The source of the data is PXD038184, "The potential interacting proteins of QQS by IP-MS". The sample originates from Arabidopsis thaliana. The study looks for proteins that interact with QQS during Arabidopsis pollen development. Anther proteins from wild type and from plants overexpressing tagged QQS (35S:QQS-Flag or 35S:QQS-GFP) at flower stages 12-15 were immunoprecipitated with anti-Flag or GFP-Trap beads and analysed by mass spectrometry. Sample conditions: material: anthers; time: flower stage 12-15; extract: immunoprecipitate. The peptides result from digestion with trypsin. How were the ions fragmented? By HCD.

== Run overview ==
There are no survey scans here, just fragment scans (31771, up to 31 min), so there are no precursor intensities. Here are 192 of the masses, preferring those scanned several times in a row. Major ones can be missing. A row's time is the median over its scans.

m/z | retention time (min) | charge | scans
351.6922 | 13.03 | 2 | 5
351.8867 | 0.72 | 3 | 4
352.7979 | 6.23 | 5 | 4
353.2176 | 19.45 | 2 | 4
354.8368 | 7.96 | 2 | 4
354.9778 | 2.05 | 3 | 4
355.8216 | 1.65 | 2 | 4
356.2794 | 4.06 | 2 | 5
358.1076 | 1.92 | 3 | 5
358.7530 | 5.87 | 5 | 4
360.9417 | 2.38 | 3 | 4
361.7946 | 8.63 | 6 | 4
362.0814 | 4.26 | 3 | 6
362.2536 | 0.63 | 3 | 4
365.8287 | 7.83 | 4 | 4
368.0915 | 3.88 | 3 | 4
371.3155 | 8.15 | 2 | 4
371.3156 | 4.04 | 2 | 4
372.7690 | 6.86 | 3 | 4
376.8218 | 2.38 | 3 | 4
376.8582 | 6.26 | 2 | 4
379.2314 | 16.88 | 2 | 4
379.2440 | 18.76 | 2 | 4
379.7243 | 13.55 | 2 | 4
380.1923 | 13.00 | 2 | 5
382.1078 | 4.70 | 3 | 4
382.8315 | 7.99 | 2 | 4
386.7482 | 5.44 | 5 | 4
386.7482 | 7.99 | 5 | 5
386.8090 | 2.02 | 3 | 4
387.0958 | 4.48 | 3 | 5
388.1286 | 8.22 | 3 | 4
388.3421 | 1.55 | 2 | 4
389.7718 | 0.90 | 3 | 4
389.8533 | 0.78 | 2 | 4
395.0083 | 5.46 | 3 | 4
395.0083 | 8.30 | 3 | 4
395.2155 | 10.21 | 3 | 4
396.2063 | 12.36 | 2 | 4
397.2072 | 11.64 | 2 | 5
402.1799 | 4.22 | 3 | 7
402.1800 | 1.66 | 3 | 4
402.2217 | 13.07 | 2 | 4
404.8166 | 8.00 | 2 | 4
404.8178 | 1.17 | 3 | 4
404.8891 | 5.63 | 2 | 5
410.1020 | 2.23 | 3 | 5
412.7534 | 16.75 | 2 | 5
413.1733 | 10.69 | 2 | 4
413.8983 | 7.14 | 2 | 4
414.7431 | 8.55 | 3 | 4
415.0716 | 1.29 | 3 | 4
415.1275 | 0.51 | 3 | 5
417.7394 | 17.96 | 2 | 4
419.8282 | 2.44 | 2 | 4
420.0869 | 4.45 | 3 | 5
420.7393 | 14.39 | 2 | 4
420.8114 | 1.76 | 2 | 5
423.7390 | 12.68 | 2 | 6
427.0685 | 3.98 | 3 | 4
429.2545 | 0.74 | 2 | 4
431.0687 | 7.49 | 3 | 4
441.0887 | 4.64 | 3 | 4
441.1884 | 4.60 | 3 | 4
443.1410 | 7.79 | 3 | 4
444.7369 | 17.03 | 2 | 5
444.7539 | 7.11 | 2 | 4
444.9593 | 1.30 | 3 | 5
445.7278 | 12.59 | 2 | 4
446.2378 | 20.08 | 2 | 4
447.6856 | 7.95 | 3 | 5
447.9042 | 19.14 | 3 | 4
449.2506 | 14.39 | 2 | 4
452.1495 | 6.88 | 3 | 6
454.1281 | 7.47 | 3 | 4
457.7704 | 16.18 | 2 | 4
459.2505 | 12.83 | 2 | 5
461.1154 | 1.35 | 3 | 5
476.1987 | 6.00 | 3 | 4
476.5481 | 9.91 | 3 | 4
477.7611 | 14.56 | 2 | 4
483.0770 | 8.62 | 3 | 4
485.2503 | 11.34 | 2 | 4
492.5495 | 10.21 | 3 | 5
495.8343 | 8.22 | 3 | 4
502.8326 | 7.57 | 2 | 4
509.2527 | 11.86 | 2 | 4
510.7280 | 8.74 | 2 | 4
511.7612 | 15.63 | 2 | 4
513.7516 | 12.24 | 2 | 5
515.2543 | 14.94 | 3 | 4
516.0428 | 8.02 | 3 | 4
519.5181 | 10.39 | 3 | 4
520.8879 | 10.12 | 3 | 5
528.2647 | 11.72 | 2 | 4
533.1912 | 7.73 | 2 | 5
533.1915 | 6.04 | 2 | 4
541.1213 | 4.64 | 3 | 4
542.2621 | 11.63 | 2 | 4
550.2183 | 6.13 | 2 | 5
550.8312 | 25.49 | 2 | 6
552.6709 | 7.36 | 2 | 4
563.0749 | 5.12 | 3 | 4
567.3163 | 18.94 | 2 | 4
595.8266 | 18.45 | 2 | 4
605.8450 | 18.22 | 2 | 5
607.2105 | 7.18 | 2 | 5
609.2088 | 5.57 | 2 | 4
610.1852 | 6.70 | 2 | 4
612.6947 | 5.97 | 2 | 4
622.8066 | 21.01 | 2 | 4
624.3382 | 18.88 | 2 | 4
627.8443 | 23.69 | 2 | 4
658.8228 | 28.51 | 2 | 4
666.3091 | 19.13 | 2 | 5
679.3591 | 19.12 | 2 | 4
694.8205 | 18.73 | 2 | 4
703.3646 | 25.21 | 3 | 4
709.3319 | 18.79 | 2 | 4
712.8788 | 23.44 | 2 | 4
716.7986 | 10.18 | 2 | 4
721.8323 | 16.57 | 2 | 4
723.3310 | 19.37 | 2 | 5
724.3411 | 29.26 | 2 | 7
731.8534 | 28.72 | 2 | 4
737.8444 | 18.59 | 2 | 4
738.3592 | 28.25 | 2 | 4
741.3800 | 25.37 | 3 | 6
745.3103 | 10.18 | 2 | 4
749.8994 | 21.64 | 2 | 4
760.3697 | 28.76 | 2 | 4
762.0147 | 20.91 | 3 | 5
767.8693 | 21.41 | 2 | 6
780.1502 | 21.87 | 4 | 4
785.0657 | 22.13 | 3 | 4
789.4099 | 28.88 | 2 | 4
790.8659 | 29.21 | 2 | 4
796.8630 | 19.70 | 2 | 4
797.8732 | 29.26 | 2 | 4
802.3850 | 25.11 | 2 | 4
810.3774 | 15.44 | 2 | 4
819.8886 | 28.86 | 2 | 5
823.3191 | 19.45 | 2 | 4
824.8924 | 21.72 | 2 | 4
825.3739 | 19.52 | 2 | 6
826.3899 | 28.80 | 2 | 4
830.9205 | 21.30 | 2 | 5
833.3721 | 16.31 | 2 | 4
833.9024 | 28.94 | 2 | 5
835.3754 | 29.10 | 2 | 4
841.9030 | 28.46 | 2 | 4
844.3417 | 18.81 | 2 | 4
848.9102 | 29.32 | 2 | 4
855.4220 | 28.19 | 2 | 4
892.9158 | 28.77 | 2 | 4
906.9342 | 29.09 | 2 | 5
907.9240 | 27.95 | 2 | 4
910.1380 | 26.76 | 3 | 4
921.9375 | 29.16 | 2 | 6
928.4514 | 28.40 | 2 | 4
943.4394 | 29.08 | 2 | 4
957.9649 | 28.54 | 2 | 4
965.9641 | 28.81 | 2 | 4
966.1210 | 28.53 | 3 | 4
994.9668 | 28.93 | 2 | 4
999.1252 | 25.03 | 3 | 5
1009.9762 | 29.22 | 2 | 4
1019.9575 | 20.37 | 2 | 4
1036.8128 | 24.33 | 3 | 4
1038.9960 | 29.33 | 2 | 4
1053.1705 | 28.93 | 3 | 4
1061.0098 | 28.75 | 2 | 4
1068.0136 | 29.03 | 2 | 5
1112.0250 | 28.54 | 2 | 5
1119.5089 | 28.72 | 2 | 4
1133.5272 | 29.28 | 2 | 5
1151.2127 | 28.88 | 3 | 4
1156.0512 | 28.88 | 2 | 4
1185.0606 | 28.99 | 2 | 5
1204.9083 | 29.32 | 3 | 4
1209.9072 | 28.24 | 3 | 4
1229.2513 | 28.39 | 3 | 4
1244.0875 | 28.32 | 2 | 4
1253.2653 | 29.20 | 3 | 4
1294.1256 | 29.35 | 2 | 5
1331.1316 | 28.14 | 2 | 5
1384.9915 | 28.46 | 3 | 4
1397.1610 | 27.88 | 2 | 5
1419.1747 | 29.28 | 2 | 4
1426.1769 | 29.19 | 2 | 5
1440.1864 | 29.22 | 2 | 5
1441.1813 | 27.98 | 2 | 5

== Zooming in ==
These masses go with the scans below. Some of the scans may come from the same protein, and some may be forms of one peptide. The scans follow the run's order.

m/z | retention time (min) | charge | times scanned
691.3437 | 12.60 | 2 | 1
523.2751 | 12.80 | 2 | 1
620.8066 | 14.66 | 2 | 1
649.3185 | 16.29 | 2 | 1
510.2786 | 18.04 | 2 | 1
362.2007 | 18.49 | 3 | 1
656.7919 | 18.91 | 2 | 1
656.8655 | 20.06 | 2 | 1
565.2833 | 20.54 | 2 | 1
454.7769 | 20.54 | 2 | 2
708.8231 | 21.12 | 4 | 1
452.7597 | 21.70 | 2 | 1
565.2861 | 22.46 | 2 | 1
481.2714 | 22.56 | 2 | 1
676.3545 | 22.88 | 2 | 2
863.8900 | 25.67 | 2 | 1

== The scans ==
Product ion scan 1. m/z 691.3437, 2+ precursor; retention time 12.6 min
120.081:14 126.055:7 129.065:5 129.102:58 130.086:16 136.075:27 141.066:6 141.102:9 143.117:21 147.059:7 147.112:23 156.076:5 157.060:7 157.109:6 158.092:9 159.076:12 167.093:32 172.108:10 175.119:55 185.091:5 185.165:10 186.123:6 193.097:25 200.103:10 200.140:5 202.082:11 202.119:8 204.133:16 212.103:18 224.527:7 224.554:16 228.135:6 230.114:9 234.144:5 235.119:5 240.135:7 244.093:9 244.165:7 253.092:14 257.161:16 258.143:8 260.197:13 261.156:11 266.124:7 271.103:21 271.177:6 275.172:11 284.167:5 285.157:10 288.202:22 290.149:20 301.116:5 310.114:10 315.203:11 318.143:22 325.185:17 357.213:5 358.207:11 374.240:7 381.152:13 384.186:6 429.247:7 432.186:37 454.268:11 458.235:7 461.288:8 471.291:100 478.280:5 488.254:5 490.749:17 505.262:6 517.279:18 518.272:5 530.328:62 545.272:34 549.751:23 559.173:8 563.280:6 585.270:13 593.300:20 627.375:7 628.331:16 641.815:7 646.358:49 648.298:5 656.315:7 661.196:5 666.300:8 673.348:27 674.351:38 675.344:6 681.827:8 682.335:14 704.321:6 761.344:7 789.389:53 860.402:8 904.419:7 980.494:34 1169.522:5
Ions assigned:
mz,ion
136.075,imm(Y)
157.109,y1-H2O
158.092,y1-NH3
175.119,y1
185.165,a2
290.149,y2
458.235,y4
478.280,b4
549.751,y9^2+
585.270,y10^2+
593.300,b5
641.815,y11^2+
682.335,precursor-H2O^2+
789.389,y7
904.419,y8
1169.522,y10
Proposed peptide: VIAH[+57.0215]DPYAPADR (very likely)

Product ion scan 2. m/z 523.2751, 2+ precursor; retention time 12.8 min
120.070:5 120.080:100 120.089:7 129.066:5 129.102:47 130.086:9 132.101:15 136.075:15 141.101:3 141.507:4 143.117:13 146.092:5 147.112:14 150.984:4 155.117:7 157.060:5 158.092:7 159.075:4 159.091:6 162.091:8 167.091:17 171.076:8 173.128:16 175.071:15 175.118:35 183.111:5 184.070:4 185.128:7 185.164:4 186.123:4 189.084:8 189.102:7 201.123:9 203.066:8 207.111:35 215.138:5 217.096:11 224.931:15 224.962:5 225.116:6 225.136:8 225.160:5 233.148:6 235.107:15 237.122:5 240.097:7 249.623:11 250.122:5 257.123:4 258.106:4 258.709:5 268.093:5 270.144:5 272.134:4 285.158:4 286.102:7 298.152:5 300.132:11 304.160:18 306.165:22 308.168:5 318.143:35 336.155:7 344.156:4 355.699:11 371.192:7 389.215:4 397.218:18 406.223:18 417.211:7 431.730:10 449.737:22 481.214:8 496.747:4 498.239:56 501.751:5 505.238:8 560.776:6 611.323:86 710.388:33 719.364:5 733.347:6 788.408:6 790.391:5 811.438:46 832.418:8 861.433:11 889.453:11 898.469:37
Ions assigned:
mz,ion
120.080,imm(F)
158.092,y1-NH3
171.076,internal ST-H2O
173.128,internal TV-CO
175.118,y1
183.111,internal TV-H2O
189.084,internal ST
201.123,internal TV
207.111,a2
217.096,b2-H2O
235.107,b2
304.160,y2
306.165,y4^2+
308.168,internal IH[+57.0215]
318.143,b3-H2O
336.155,b3
355.699,y5^2+
397.218,y6-H2O^2+
406.223,y6^2+
417.211,b4-H2O
449.737,y7^2+
481.214,y3-NH3
498.239,y3
611.323,y4
710.388,y5
811.438,y6
898.469,y7
Proposed peptide: FSTVIH[+57.0215]ER (likely)

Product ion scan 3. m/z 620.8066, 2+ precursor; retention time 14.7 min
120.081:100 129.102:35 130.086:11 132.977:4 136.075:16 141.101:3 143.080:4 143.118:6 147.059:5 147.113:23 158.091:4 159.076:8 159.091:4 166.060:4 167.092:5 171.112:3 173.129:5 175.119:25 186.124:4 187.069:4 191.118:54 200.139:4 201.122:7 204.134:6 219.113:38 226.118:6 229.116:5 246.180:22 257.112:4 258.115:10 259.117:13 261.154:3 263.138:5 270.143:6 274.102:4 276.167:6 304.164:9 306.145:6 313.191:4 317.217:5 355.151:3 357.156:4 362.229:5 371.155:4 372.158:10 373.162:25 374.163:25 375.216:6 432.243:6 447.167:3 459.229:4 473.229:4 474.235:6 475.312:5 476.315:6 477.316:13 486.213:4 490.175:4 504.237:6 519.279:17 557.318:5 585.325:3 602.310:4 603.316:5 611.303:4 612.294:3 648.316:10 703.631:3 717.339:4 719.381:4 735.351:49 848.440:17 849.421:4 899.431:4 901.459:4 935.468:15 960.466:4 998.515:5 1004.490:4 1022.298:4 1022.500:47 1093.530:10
Ions assigned:
mz,ion
120.081,imm(F)
129.102,y1-H2O
130.086,y1-NH3
147.113,y1
159.076,internal AS
173.129,internal SL-CO
187.069,internal GE
191.118,a2
201.122,internal SL
219.113,b2
229.116,internal EV
246.180,y2
274.102,internal ESG
306.145,b3
432.243,y4
459.229,y9-H2O^2+
519.279,y5
612.294,precursor-NH3^2+
648.316,y6
717.339,y7-H2O
735.351,y7
848.440,y8
935.468,y9
1004.490,y10-H2O
1022.500,y10
1093.530,y11
Proposed peptide: FASSLSESGEVK (near certain)

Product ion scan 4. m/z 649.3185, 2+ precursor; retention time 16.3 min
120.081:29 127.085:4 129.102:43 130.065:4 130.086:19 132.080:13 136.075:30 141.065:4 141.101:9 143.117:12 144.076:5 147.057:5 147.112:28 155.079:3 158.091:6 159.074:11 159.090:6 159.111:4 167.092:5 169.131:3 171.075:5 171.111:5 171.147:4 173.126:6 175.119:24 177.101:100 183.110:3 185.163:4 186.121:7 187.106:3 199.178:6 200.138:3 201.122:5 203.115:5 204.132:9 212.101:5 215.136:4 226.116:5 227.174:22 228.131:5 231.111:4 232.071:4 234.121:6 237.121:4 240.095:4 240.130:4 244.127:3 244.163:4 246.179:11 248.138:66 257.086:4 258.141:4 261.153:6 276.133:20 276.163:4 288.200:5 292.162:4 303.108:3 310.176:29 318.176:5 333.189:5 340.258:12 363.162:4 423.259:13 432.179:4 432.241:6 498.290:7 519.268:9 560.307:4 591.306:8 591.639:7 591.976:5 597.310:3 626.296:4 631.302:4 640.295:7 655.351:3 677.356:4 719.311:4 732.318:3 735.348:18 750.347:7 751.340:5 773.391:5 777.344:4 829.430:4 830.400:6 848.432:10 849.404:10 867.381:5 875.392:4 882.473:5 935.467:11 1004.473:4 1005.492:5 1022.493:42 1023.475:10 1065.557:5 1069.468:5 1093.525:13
Compared with scan 3, the neutral mass is about 57.02 Da heavier. Recurring here: scan 3's y2, y4, y5, y7, y8, y9, y10 and y11. Moved by the same mass: that scan's b2 to 276.133, b3 to 363.162.
Ions assigned:
mz,ion
120.081,imm(F)
129.102,y1-H2O
130.086,y1-NH3
141.065,internal AS-H2O
147.112,y1
159.074,internal AS
173.126,internal SL-CO
177.101,a1
183.110,internal SL-H2O
201.122,internal SL
246.179,y2
248.138,a2
276.133,b2
363.162,b3
432.179,b4-H2O
432.241,y4
519.268,y5
735.348,y7
848.432,y8
935.467,y9
1004.473,y10-H2O
1022.493,y10
1093.525,y11
Proposed peptide: [+57.0215]-FASSLSESGEVK (very likely)

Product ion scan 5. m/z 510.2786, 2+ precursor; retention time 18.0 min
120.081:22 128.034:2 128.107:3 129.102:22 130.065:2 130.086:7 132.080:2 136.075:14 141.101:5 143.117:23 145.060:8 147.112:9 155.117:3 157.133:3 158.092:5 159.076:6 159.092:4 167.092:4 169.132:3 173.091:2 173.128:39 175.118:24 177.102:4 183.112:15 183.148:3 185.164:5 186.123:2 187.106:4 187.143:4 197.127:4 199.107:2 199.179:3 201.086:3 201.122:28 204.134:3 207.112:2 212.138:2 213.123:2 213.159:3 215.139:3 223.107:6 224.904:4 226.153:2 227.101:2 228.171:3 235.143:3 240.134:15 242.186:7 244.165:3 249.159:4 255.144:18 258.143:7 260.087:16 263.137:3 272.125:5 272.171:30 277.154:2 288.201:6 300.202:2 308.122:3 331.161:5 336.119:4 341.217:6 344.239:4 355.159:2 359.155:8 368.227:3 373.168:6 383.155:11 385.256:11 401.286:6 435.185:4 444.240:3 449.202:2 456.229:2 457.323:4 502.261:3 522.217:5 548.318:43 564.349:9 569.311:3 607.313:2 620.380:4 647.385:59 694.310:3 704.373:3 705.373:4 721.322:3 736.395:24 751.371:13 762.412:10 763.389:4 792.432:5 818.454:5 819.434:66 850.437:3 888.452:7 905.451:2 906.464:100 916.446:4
Ions assigned:
mz,ion
136.075,imm(Y)
145.060,internal SG
158.092,y1-NH3
173.128,a2
175.118,y1
183.112,b2-H2O
201.122,b2
235.143,internal VY-CO
240.134,b3-H2O
249.159,internal YI-CO
255.144,y2-NH3
258.143,b3
260.087,internal SGD
263.137,internal VY
272.125,internal GDV
272.171,y2
277.154,internal YI
355.159,b4-H2O
359.155,internal SGDV
368.227,y3-NH3
373.168,b4
385.256,y3
435.185,internal GDVY
548.318,y4
647.385,y5
762.412,y6
819.434,y7
888.452,y8-H2O
906.464,y8
Proposed peptide: ISGDVYIPR (near certain)

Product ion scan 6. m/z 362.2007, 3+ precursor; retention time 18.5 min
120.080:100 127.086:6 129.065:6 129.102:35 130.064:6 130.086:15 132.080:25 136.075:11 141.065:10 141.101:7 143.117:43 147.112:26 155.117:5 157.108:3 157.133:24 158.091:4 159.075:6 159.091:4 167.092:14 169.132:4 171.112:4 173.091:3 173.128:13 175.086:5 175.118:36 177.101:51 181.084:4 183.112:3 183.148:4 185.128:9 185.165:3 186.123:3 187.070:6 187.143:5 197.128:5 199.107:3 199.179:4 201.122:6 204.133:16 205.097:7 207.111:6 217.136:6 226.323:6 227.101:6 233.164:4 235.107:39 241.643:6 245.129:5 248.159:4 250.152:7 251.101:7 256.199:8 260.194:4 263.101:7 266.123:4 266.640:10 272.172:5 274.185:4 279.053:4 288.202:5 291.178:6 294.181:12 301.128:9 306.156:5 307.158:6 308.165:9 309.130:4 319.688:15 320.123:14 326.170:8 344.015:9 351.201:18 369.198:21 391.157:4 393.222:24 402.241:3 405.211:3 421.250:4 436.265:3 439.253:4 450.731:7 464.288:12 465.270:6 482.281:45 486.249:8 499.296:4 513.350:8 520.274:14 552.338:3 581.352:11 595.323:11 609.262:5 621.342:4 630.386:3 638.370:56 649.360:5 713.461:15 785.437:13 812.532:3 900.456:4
Ions assigned:
mz,ion
120.080,imm(F)
157.108,y1-H2O
157.133,a2
158.091,y1-NH3
175.118,y1
185.128,b2
241.643,y3^2+
291.178,y4^2+
319.688,y5^2+
320.123,internal DFG
369.198,y2
391.157,internal ADFG
393.222,y6^2+
450.731,y7^2+
482.281,y3
486.249,y8^2+
581.352,y4
621.342,y5-NH3
638.370,y5
785.437,y6
900.456,y7
Proposed peptide: LADFGVLH[+57.0215]R (very likely)

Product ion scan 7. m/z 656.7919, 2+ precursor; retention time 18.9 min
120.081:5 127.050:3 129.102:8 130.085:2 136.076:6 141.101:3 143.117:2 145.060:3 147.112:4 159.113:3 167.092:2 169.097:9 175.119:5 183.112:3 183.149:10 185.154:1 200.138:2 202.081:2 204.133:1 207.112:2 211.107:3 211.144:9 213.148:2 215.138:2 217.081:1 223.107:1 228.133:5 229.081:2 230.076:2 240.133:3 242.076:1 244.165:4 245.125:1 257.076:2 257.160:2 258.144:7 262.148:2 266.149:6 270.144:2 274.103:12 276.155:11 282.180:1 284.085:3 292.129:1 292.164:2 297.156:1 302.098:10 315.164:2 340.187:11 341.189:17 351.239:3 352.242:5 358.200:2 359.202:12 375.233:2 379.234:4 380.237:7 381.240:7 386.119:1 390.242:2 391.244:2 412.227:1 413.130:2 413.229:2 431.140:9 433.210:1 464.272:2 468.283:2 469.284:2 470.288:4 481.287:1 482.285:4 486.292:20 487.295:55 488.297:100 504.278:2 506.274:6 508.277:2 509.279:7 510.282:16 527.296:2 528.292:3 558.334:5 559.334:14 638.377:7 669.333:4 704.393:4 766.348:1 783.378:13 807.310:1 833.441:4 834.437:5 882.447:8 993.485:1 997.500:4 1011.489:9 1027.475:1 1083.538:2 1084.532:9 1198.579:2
Ions assigned:
mz,ion
120.081,imm(F)
136.076,imm(Y)
175.119,y1
245.125,y2-NH3
262.148,y2
274.103,a2
284.085,b2-H2O
302.098,b2
341.189,y3-H2O
359.202,y3
413.130,b3-H2O
431.140,b3
433.210,y7-NH3^2+
506.274,y4
669.333,y5
766.348,y6-NH3
783.378,y6
807.310,b6
882.447,y7
993.485,y8-H2O
1011.489,y8
Proposed peptide: DE[+57.0215]EVNYFPSR (long shot); or [+57.0215]-DEEVNYFPSR (long shot); or D[+57.0215]EEVNYFPSR (long shot)
Same sequence; the site is what is uncertain.

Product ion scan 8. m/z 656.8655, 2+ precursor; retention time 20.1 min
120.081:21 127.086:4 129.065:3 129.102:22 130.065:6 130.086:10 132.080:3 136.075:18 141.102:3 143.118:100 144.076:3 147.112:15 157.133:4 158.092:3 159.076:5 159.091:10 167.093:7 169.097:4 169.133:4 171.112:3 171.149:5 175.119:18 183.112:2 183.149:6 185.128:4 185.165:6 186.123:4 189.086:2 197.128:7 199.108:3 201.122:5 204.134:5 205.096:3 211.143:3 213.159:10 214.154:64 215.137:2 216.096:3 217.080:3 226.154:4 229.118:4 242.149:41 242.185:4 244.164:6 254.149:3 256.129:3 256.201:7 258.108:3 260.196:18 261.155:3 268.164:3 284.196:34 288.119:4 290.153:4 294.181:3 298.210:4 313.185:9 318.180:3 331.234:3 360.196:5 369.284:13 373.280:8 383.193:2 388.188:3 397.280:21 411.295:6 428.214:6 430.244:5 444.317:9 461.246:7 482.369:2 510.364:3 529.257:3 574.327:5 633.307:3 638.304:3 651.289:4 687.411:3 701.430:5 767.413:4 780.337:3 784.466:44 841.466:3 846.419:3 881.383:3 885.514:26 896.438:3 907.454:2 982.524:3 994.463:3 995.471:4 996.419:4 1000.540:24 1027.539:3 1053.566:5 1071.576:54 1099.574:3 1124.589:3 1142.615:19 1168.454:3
Ions assigned:
mz,ion
143.118,a1
158.092,y1-NH3
159.076,internal TG
171.112,b1
175.119,y1
183.149,internal PL-CO
189.086,internal DT-CO
197.128,internal LT-H2O
199.108,internal TP
211.143,internal PL
214.154,a2
215.137,internal LT
217.080,internal DT
242.149,b2
258.108,internal AAD
288.119,internal ADT
313.185,b3
360.196,y3
428.214,b4
461.246,y4
529.257,b5
574.327,y5
687.411,y6
784.466,y7
885.514,y8
982.524,y9-H2O
1000.540,y9
1053.566,y10-H2O
1071.576,y10
1142.615,y11
Proposed peptide: [+57.0215]-LAADTPLLTGQR (likely)

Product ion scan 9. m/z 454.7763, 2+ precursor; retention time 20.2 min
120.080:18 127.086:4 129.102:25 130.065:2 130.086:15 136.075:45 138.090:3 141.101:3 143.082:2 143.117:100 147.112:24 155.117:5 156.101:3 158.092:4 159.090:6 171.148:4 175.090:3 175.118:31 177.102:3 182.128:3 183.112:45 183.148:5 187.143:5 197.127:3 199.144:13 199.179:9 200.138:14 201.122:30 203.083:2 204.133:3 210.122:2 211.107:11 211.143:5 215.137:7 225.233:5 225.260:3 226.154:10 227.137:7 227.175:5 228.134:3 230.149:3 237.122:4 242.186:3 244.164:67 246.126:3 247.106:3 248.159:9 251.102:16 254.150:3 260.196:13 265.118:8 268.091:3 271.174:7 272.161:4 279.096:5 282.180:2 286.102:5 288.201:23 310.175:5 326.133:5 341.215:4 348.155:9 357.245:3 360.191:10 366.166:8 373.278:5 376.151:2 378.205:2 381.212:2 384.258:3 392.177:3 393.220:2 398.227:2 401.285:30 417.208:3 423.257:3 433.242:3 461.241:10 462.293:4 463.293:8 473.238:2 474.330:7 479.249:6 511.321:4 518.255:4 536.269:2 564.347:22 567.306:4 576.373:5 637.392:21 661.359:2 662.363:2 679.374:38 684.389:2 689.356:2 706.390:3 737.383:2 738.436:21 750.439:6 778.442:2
Ions assigned:
mz,ion
129.102,y1-H2O
130.086,y1-NH3
136.075,imm(Y)
143.117,a1
147.112,y1
242.186,y2-H2O
244.164,a2
254.150,b2-H2O
260.196,y2
272.161,b2
348.155,internal TYT-H2O
366.166,internal TYT
373.278,y3
417.208,b3-H2O
474.330,y4
479.249,internal TYTL
518.255,b4-H2O
536.269,b4
637.392,y5
738.436,y6
Proposed peptide: [+57.0215]-ITYTLIK (likely)

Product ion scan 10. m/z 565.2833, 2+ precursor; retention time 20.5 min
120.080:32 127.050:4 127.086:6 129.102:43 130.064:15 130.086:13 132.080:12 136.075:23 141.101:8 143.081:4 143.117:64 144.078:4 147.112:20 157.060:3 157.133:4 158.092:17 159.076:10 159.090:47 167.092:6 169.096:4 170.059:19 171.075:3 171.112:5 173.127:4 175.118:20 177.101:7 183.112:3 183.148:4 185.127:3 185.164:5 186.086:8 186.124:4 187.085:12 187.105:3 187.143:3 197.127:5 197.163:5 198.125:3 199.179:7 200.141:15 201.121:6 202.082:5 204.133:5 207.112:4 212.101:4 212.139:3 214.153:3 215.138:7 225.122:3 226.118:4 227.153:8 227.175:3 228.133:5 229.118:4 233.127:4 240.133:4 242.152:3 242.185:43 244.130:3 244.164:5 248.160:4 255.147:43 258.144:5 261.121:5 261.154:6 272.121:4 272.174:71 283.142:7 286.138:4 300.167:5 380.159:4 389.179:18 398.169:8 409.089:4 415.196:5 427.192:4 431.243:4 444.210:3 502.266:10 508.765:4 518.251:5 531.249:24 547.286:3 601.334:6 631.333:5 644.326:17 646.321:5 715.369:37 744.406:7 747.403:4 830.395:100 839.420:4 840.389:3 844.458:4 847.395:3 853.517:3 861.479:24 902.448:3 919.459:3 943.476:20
Ions assigned:
mz,ion
158.092,y1-NH3
159.090,imm(W)
175.118,y1
255.147,y2-NH3
272.174,y2
300.167,b2
415.196,b3
427.192,y3-NH3
444.210,y3
531.249,y4
644.326,y5
715.369,y6
830.395,y7
840.389,b7-H2O
943.476,y8
Proposed peptide: WIDALSD[+57.0215]PR (likely)

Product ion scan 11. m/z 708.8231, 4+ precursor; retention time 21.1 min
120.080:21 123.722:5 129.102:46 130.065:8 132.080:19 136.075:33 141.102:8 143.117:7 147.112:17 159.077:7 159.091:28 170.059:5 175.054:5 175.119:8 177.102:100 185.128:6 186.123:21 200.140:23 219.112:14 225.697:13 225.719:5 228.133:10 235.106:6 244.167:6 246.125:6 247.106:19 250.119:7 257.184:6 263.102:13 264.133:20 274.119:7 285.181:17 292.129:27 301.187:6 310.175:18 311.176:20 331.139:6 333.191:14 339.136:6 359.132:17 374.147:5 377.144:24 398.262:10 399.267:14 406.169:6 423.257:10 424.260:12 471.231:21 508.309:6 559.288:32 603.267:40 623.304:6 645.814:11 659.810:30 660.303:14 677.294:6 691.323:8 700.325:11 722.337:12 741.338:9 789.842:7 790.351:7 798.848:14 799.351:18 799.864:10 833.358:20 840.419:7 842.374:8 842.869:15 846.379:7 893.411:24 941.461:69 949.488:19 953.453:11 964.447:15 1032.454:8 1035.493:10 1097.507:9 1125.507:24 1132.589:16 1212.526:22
Ions assigned:
mz,ion
129.102,a2
136.075,imm(Y)
147.112,y1
159.091,imm(W)
186.123,a3
333.191,y2
406.169,internal AGNY
559.288,y4
603.267,b12^2+
659.810,b13^2+
722.337,y5
741.338,b14^2+
789.842,b15-H2O^2+
790.351,b8
798.848,b15^2+
799.351,b15^2+ iso1
833.358,b16-H2O^2+
842.374,b16^2+
842.869,b16^2+ iso1
893.411,y7
964.447,y8
1035.493,y9
Proposed peptide: VGGTNHSHATQDLYDSIAAGNYPEWK at M+1 (likely)

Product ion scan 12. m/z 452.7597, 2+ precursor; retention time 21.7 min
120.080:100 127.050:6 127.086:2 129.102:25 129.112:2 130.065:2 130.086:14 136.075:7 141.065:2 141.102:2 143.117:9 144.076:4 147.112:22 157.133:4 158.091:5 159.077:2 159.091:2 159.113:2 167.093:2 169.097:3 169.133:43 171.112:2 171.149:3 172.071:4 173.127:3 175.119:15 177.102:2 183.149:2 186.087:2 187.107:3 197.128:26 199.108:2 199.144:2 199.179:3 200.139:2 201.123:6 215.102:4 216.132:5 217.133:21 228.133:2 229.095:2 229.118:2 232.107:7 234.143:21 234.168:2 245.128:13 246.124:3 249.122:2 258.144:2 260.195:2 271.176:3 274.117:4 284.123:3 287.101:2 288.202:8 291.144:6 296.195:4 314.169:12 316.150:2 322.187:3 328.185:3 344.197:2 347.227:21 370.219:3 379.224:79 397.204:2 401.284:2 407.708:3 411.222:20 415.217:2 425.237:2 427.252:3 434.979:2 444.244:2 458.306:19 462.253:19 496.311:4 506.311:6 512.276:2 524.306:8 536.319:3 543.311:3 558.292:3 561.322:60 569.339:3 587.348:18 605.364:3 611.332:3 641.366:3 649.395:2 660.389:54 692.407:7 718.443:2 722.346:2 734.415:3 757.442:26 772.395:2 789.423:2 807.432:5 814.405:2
Ions assigned:
mz,ion
120.080,imm(F)
129.102,y1-H2O
130.086,y1-NH3
147.112,y1
169.133,internal PV-CO
171.149,internal VV-CO
173.127,internal LS-CO
187.107,internal VD-CO
197.128,internal PV
199.144,internal VV
201.123,internal LS
215.102,internal VD
216.132,y2-H2O
217.133,a2
229.118,internal DL
234.143,y2
245.128,b2
296.195,internal PVV
314.169,internal VVD
316.150,internal DLS
322.187,y6-NH3^2+
328.185,internal VDL
344.197,b3
347.227,y3
370.219,y7-H2O^2+
379.224,y7^2+
411.222,internal PVVD
415.217,internal VDLS
427.252,internal VVDL
444.244,precursor-NH3^2+
462.253,y4
524.306,internal PVVDL
543.311,y5-H2O
558.292,b5
561.322,y5
660.389,y6
757.442,y7
Proposed peptide: FPVVDLSK (near certain)

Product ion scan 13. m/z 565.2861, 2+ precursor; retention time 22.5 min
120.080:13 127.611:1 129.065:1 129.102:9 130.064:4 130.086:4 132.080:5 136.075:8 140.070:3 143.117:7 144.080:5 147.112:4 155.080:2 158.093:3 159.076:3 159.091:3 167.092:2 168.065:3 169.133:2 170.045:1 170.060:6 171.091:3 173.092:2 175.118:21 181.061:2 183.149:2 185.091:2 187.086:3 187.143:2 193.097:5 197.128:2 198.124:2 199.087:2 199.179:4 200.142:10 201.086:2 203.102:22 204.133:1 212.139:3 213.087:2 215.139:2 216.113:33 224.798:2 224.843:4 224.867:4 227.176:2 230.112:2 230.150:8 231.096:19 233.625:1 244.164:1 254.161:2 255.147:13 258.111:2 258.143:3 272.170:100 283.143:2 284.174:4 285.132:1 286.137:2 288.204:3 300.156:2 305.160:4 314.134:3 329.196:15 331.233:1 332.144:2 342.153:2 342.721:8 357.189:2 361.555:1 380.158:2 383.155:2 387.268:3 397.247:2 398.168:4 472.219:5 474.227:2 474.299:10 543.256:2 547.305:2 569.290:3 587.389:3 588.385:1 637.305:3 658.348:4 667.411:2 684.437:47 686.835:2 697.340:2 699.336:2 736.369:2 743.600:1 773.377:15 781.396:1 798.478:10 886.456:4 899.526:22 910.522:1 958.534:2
Ions assigned:
mz,ion
158.093,y1-NH3
159.091,imm(W)
175.118,y1
216.113,a1
254.161,y2-H2O
255.147,y2-NH3
272.170,y2
300.156,internal IDA
329.196,a2
357.189,b2
472.219,b3
474.227,y4
543.256,b4
658.348,y6
773.377,y7
886.456,y8
Proposed peptide: [+57.0215]-WIDALSDPR (very likely)

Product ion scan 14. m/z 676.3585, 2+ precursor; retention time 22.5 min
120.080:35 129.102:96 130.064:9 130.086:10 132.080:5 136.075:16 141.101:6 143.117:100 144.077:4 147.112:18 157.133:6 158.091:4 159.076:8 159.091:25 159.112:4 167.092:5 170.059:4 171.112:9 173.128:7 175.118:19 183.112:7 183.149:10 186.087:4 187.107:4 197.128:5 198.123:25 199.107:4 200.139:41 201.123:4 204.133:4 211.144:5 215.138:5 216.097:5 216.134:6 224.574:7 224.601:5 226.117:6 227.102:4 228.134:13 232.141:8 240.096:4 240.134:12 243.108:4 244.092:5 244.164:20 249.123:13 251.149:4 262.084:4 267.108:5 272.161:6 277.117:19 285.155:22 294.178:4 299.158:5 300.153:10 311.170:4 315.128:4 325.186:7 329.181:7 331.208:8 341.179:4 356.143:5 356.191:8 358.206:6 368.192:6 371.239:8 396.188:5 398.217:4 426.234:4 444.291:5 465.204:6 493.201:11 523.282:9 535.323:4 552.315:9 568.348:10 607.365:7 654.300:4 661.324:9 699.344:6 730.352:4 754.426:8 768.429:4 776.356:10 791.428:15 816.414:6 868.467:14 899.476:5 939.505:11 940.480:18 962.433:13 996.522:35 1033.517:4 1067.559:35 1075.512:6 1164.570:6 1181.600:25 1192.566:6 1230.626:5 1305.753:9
Ions assigned:
mz,ion
120.080,imm(F)
136.075,imm(Y)
143.117,a1
158.091,y1-NH3
171.112,b1
175.118,y1
232.141,y2
243.108,internal NAG
285.155,b2
331.208,y3
356.191,b3
396.188,b4-NH3
444.291,y4
754.426,y6
868.467,y7
939.505,y8
996.522,y9
1067.559,y10
1164.570,y11-NH3
1181.600,y11
Proposed peptide: [+57.0215]-INAGANFYIVGR (very likely)

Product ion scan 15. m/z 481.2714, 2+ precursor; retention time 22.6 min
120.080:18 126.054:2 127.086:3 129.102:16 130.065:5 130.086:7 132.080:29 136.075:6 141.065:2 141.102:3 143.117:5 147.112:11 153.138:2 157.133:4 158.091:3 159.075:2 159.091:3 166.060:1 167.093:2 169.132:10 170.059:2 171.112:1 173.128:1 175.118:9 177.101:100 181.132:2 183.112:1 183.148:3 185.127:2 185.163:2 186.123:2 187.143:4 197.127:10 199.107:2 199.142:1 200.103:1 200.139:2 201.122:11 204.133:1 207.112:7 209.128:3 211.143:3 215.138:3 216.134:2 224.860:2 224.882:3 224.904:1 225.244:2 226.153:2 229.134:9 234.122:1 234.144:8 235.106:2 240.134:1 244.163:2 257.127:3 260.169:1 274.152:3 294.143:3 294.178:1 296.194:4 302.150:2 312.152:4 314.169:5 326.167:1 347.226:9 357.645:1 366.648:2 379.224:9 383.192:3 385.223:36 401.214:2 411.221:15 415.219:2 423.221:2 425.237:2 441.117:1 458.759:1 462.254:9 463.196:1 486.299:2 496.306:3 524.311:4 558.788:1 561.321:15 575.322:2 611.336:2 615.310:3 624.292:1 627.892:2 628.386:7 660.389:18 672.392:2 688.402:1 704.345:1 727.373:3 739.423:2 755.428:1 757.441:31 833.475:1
Compared with scan 12, this peptide measures about 57.02 Da heavier. Recurring here: scan 12's y1, y2, y3, y4, y5, y6, y7 and y7^2+. Shifted by that mass: scan 12's b2 to 302.150, b3 to 401.214, b5 to 615.310.
Ions assigned:
mz,ion
120.080,imm(F)
129.102,y1-H2O
130.086,y1-NH3
147.112,y1
169.132,internal PV-CO
173.128,internal LS-CO
177.101,a1
183.112,internal LS-H2O
197.127,internal PV
199.142,internal VV
201.122,internal LS
216.134,y2-H2O
234.144,y2
274.152,a2
296.194,internal PVV
302.150,b2
314.169,internal VVD
347.226,y3
379.224,y7^2+
401.214,b3
411.221,internal PVVD
415.219,internal VDLS
462.254,y4
561.321,y5
611.336,internal PVVDLS
615.310,b5
660.389,y6
757.441,y7
Proposed peptide: [+57.0215]-FPVVDLSK (very likely)

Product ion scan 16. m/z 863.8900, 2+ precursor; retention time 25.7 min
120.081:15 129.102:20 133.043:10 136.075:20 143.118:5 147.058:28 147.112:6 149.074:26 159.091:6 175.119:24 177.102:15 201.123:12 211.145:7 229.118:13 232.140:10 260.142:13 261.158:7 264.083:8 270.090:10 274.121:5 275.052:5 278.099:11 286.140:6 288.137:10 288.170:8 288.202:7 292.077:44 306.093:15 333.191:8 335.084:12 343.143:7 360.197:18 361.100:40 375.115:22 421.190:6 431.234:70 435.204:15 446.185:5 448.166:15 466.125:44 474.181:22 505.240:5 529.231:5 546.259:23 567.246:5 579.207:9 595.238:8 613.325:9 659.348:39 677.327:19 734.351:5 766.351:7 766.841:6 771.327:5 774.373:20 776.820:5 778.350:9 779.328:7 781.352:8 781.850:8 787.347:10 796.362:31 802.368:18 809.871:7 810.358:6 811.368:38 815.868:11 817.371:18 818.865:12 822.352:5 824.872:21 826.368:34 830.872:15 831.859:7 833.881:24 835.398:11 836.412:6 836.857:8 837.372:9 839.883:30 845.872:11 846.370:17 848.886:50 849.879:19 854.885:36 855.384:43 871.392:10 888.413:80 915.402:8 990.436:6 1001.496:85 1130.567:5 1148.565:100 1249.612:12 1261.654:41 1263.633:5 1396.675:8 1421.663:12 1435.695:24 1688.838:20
Ions assigned: -
Proposed peptide: no reliable match

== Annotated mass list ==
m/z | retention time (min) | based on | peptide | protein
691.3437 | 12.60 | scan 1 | VIAH[+57.0215]DPYAPADR | PGDH1
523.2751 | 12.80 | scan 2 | FSTVIH[+57.0215]ER (uncertain) | CAT2 (or a close relative), if the peptide is right
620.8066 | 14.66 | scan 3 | FASSLSESGEVK | PGDH1
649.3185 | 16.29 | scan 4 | [+57.0215]-FASSLSESGEVK | PGDH1
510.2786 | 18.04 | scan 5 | ISGDVYIPR | VHA-A
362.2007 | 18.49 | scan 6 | LADFGVLH[+57.0215]R | THRRS
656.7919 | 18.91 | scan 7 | DE[+57.0215]EVNYFPSR (only a guess) | CAT2 (or a close relative), if the peptide is right
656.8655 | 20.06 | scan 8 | [+57.0215]-LAADTPLLTGQR (uncertain) | VHA-A, if the peptide is right
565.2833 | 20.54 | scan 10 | WIDALSD[+57.0215]PR (uncertain) | CAT2, if the peptide is right
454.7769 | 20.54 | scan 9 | [+57.0215]-ITYTLIK (uncertain) | VHA-A, if the peptide is right
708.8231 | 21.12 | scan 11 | VGGTNHSHATQDLYDSIAAGNYPEWK at M+1 (uncertain) | CAT2, if the peptide is right
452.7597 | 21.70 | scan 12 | FPVVDLSK | ACO2
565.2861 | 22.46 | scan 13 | [+57.0215]-WIDALSDPR | CAT2
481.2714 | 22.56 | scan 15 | [+57.0215]-FPVVDLSK | ACO2
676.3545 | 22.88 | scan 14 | [+57.0215]-INAGANFYIVGR | APS1 (or a close relative)
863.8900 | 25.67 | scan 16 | not assigned | -

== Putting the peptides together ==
- Scans 1, 3 and 4: 2 peptides of D-3-phosphoglycerate dehydrogenase 1, chloroplastic (PGDH1, O49485). These scans cover residues 226-237 and 492-503 of its 603 residues.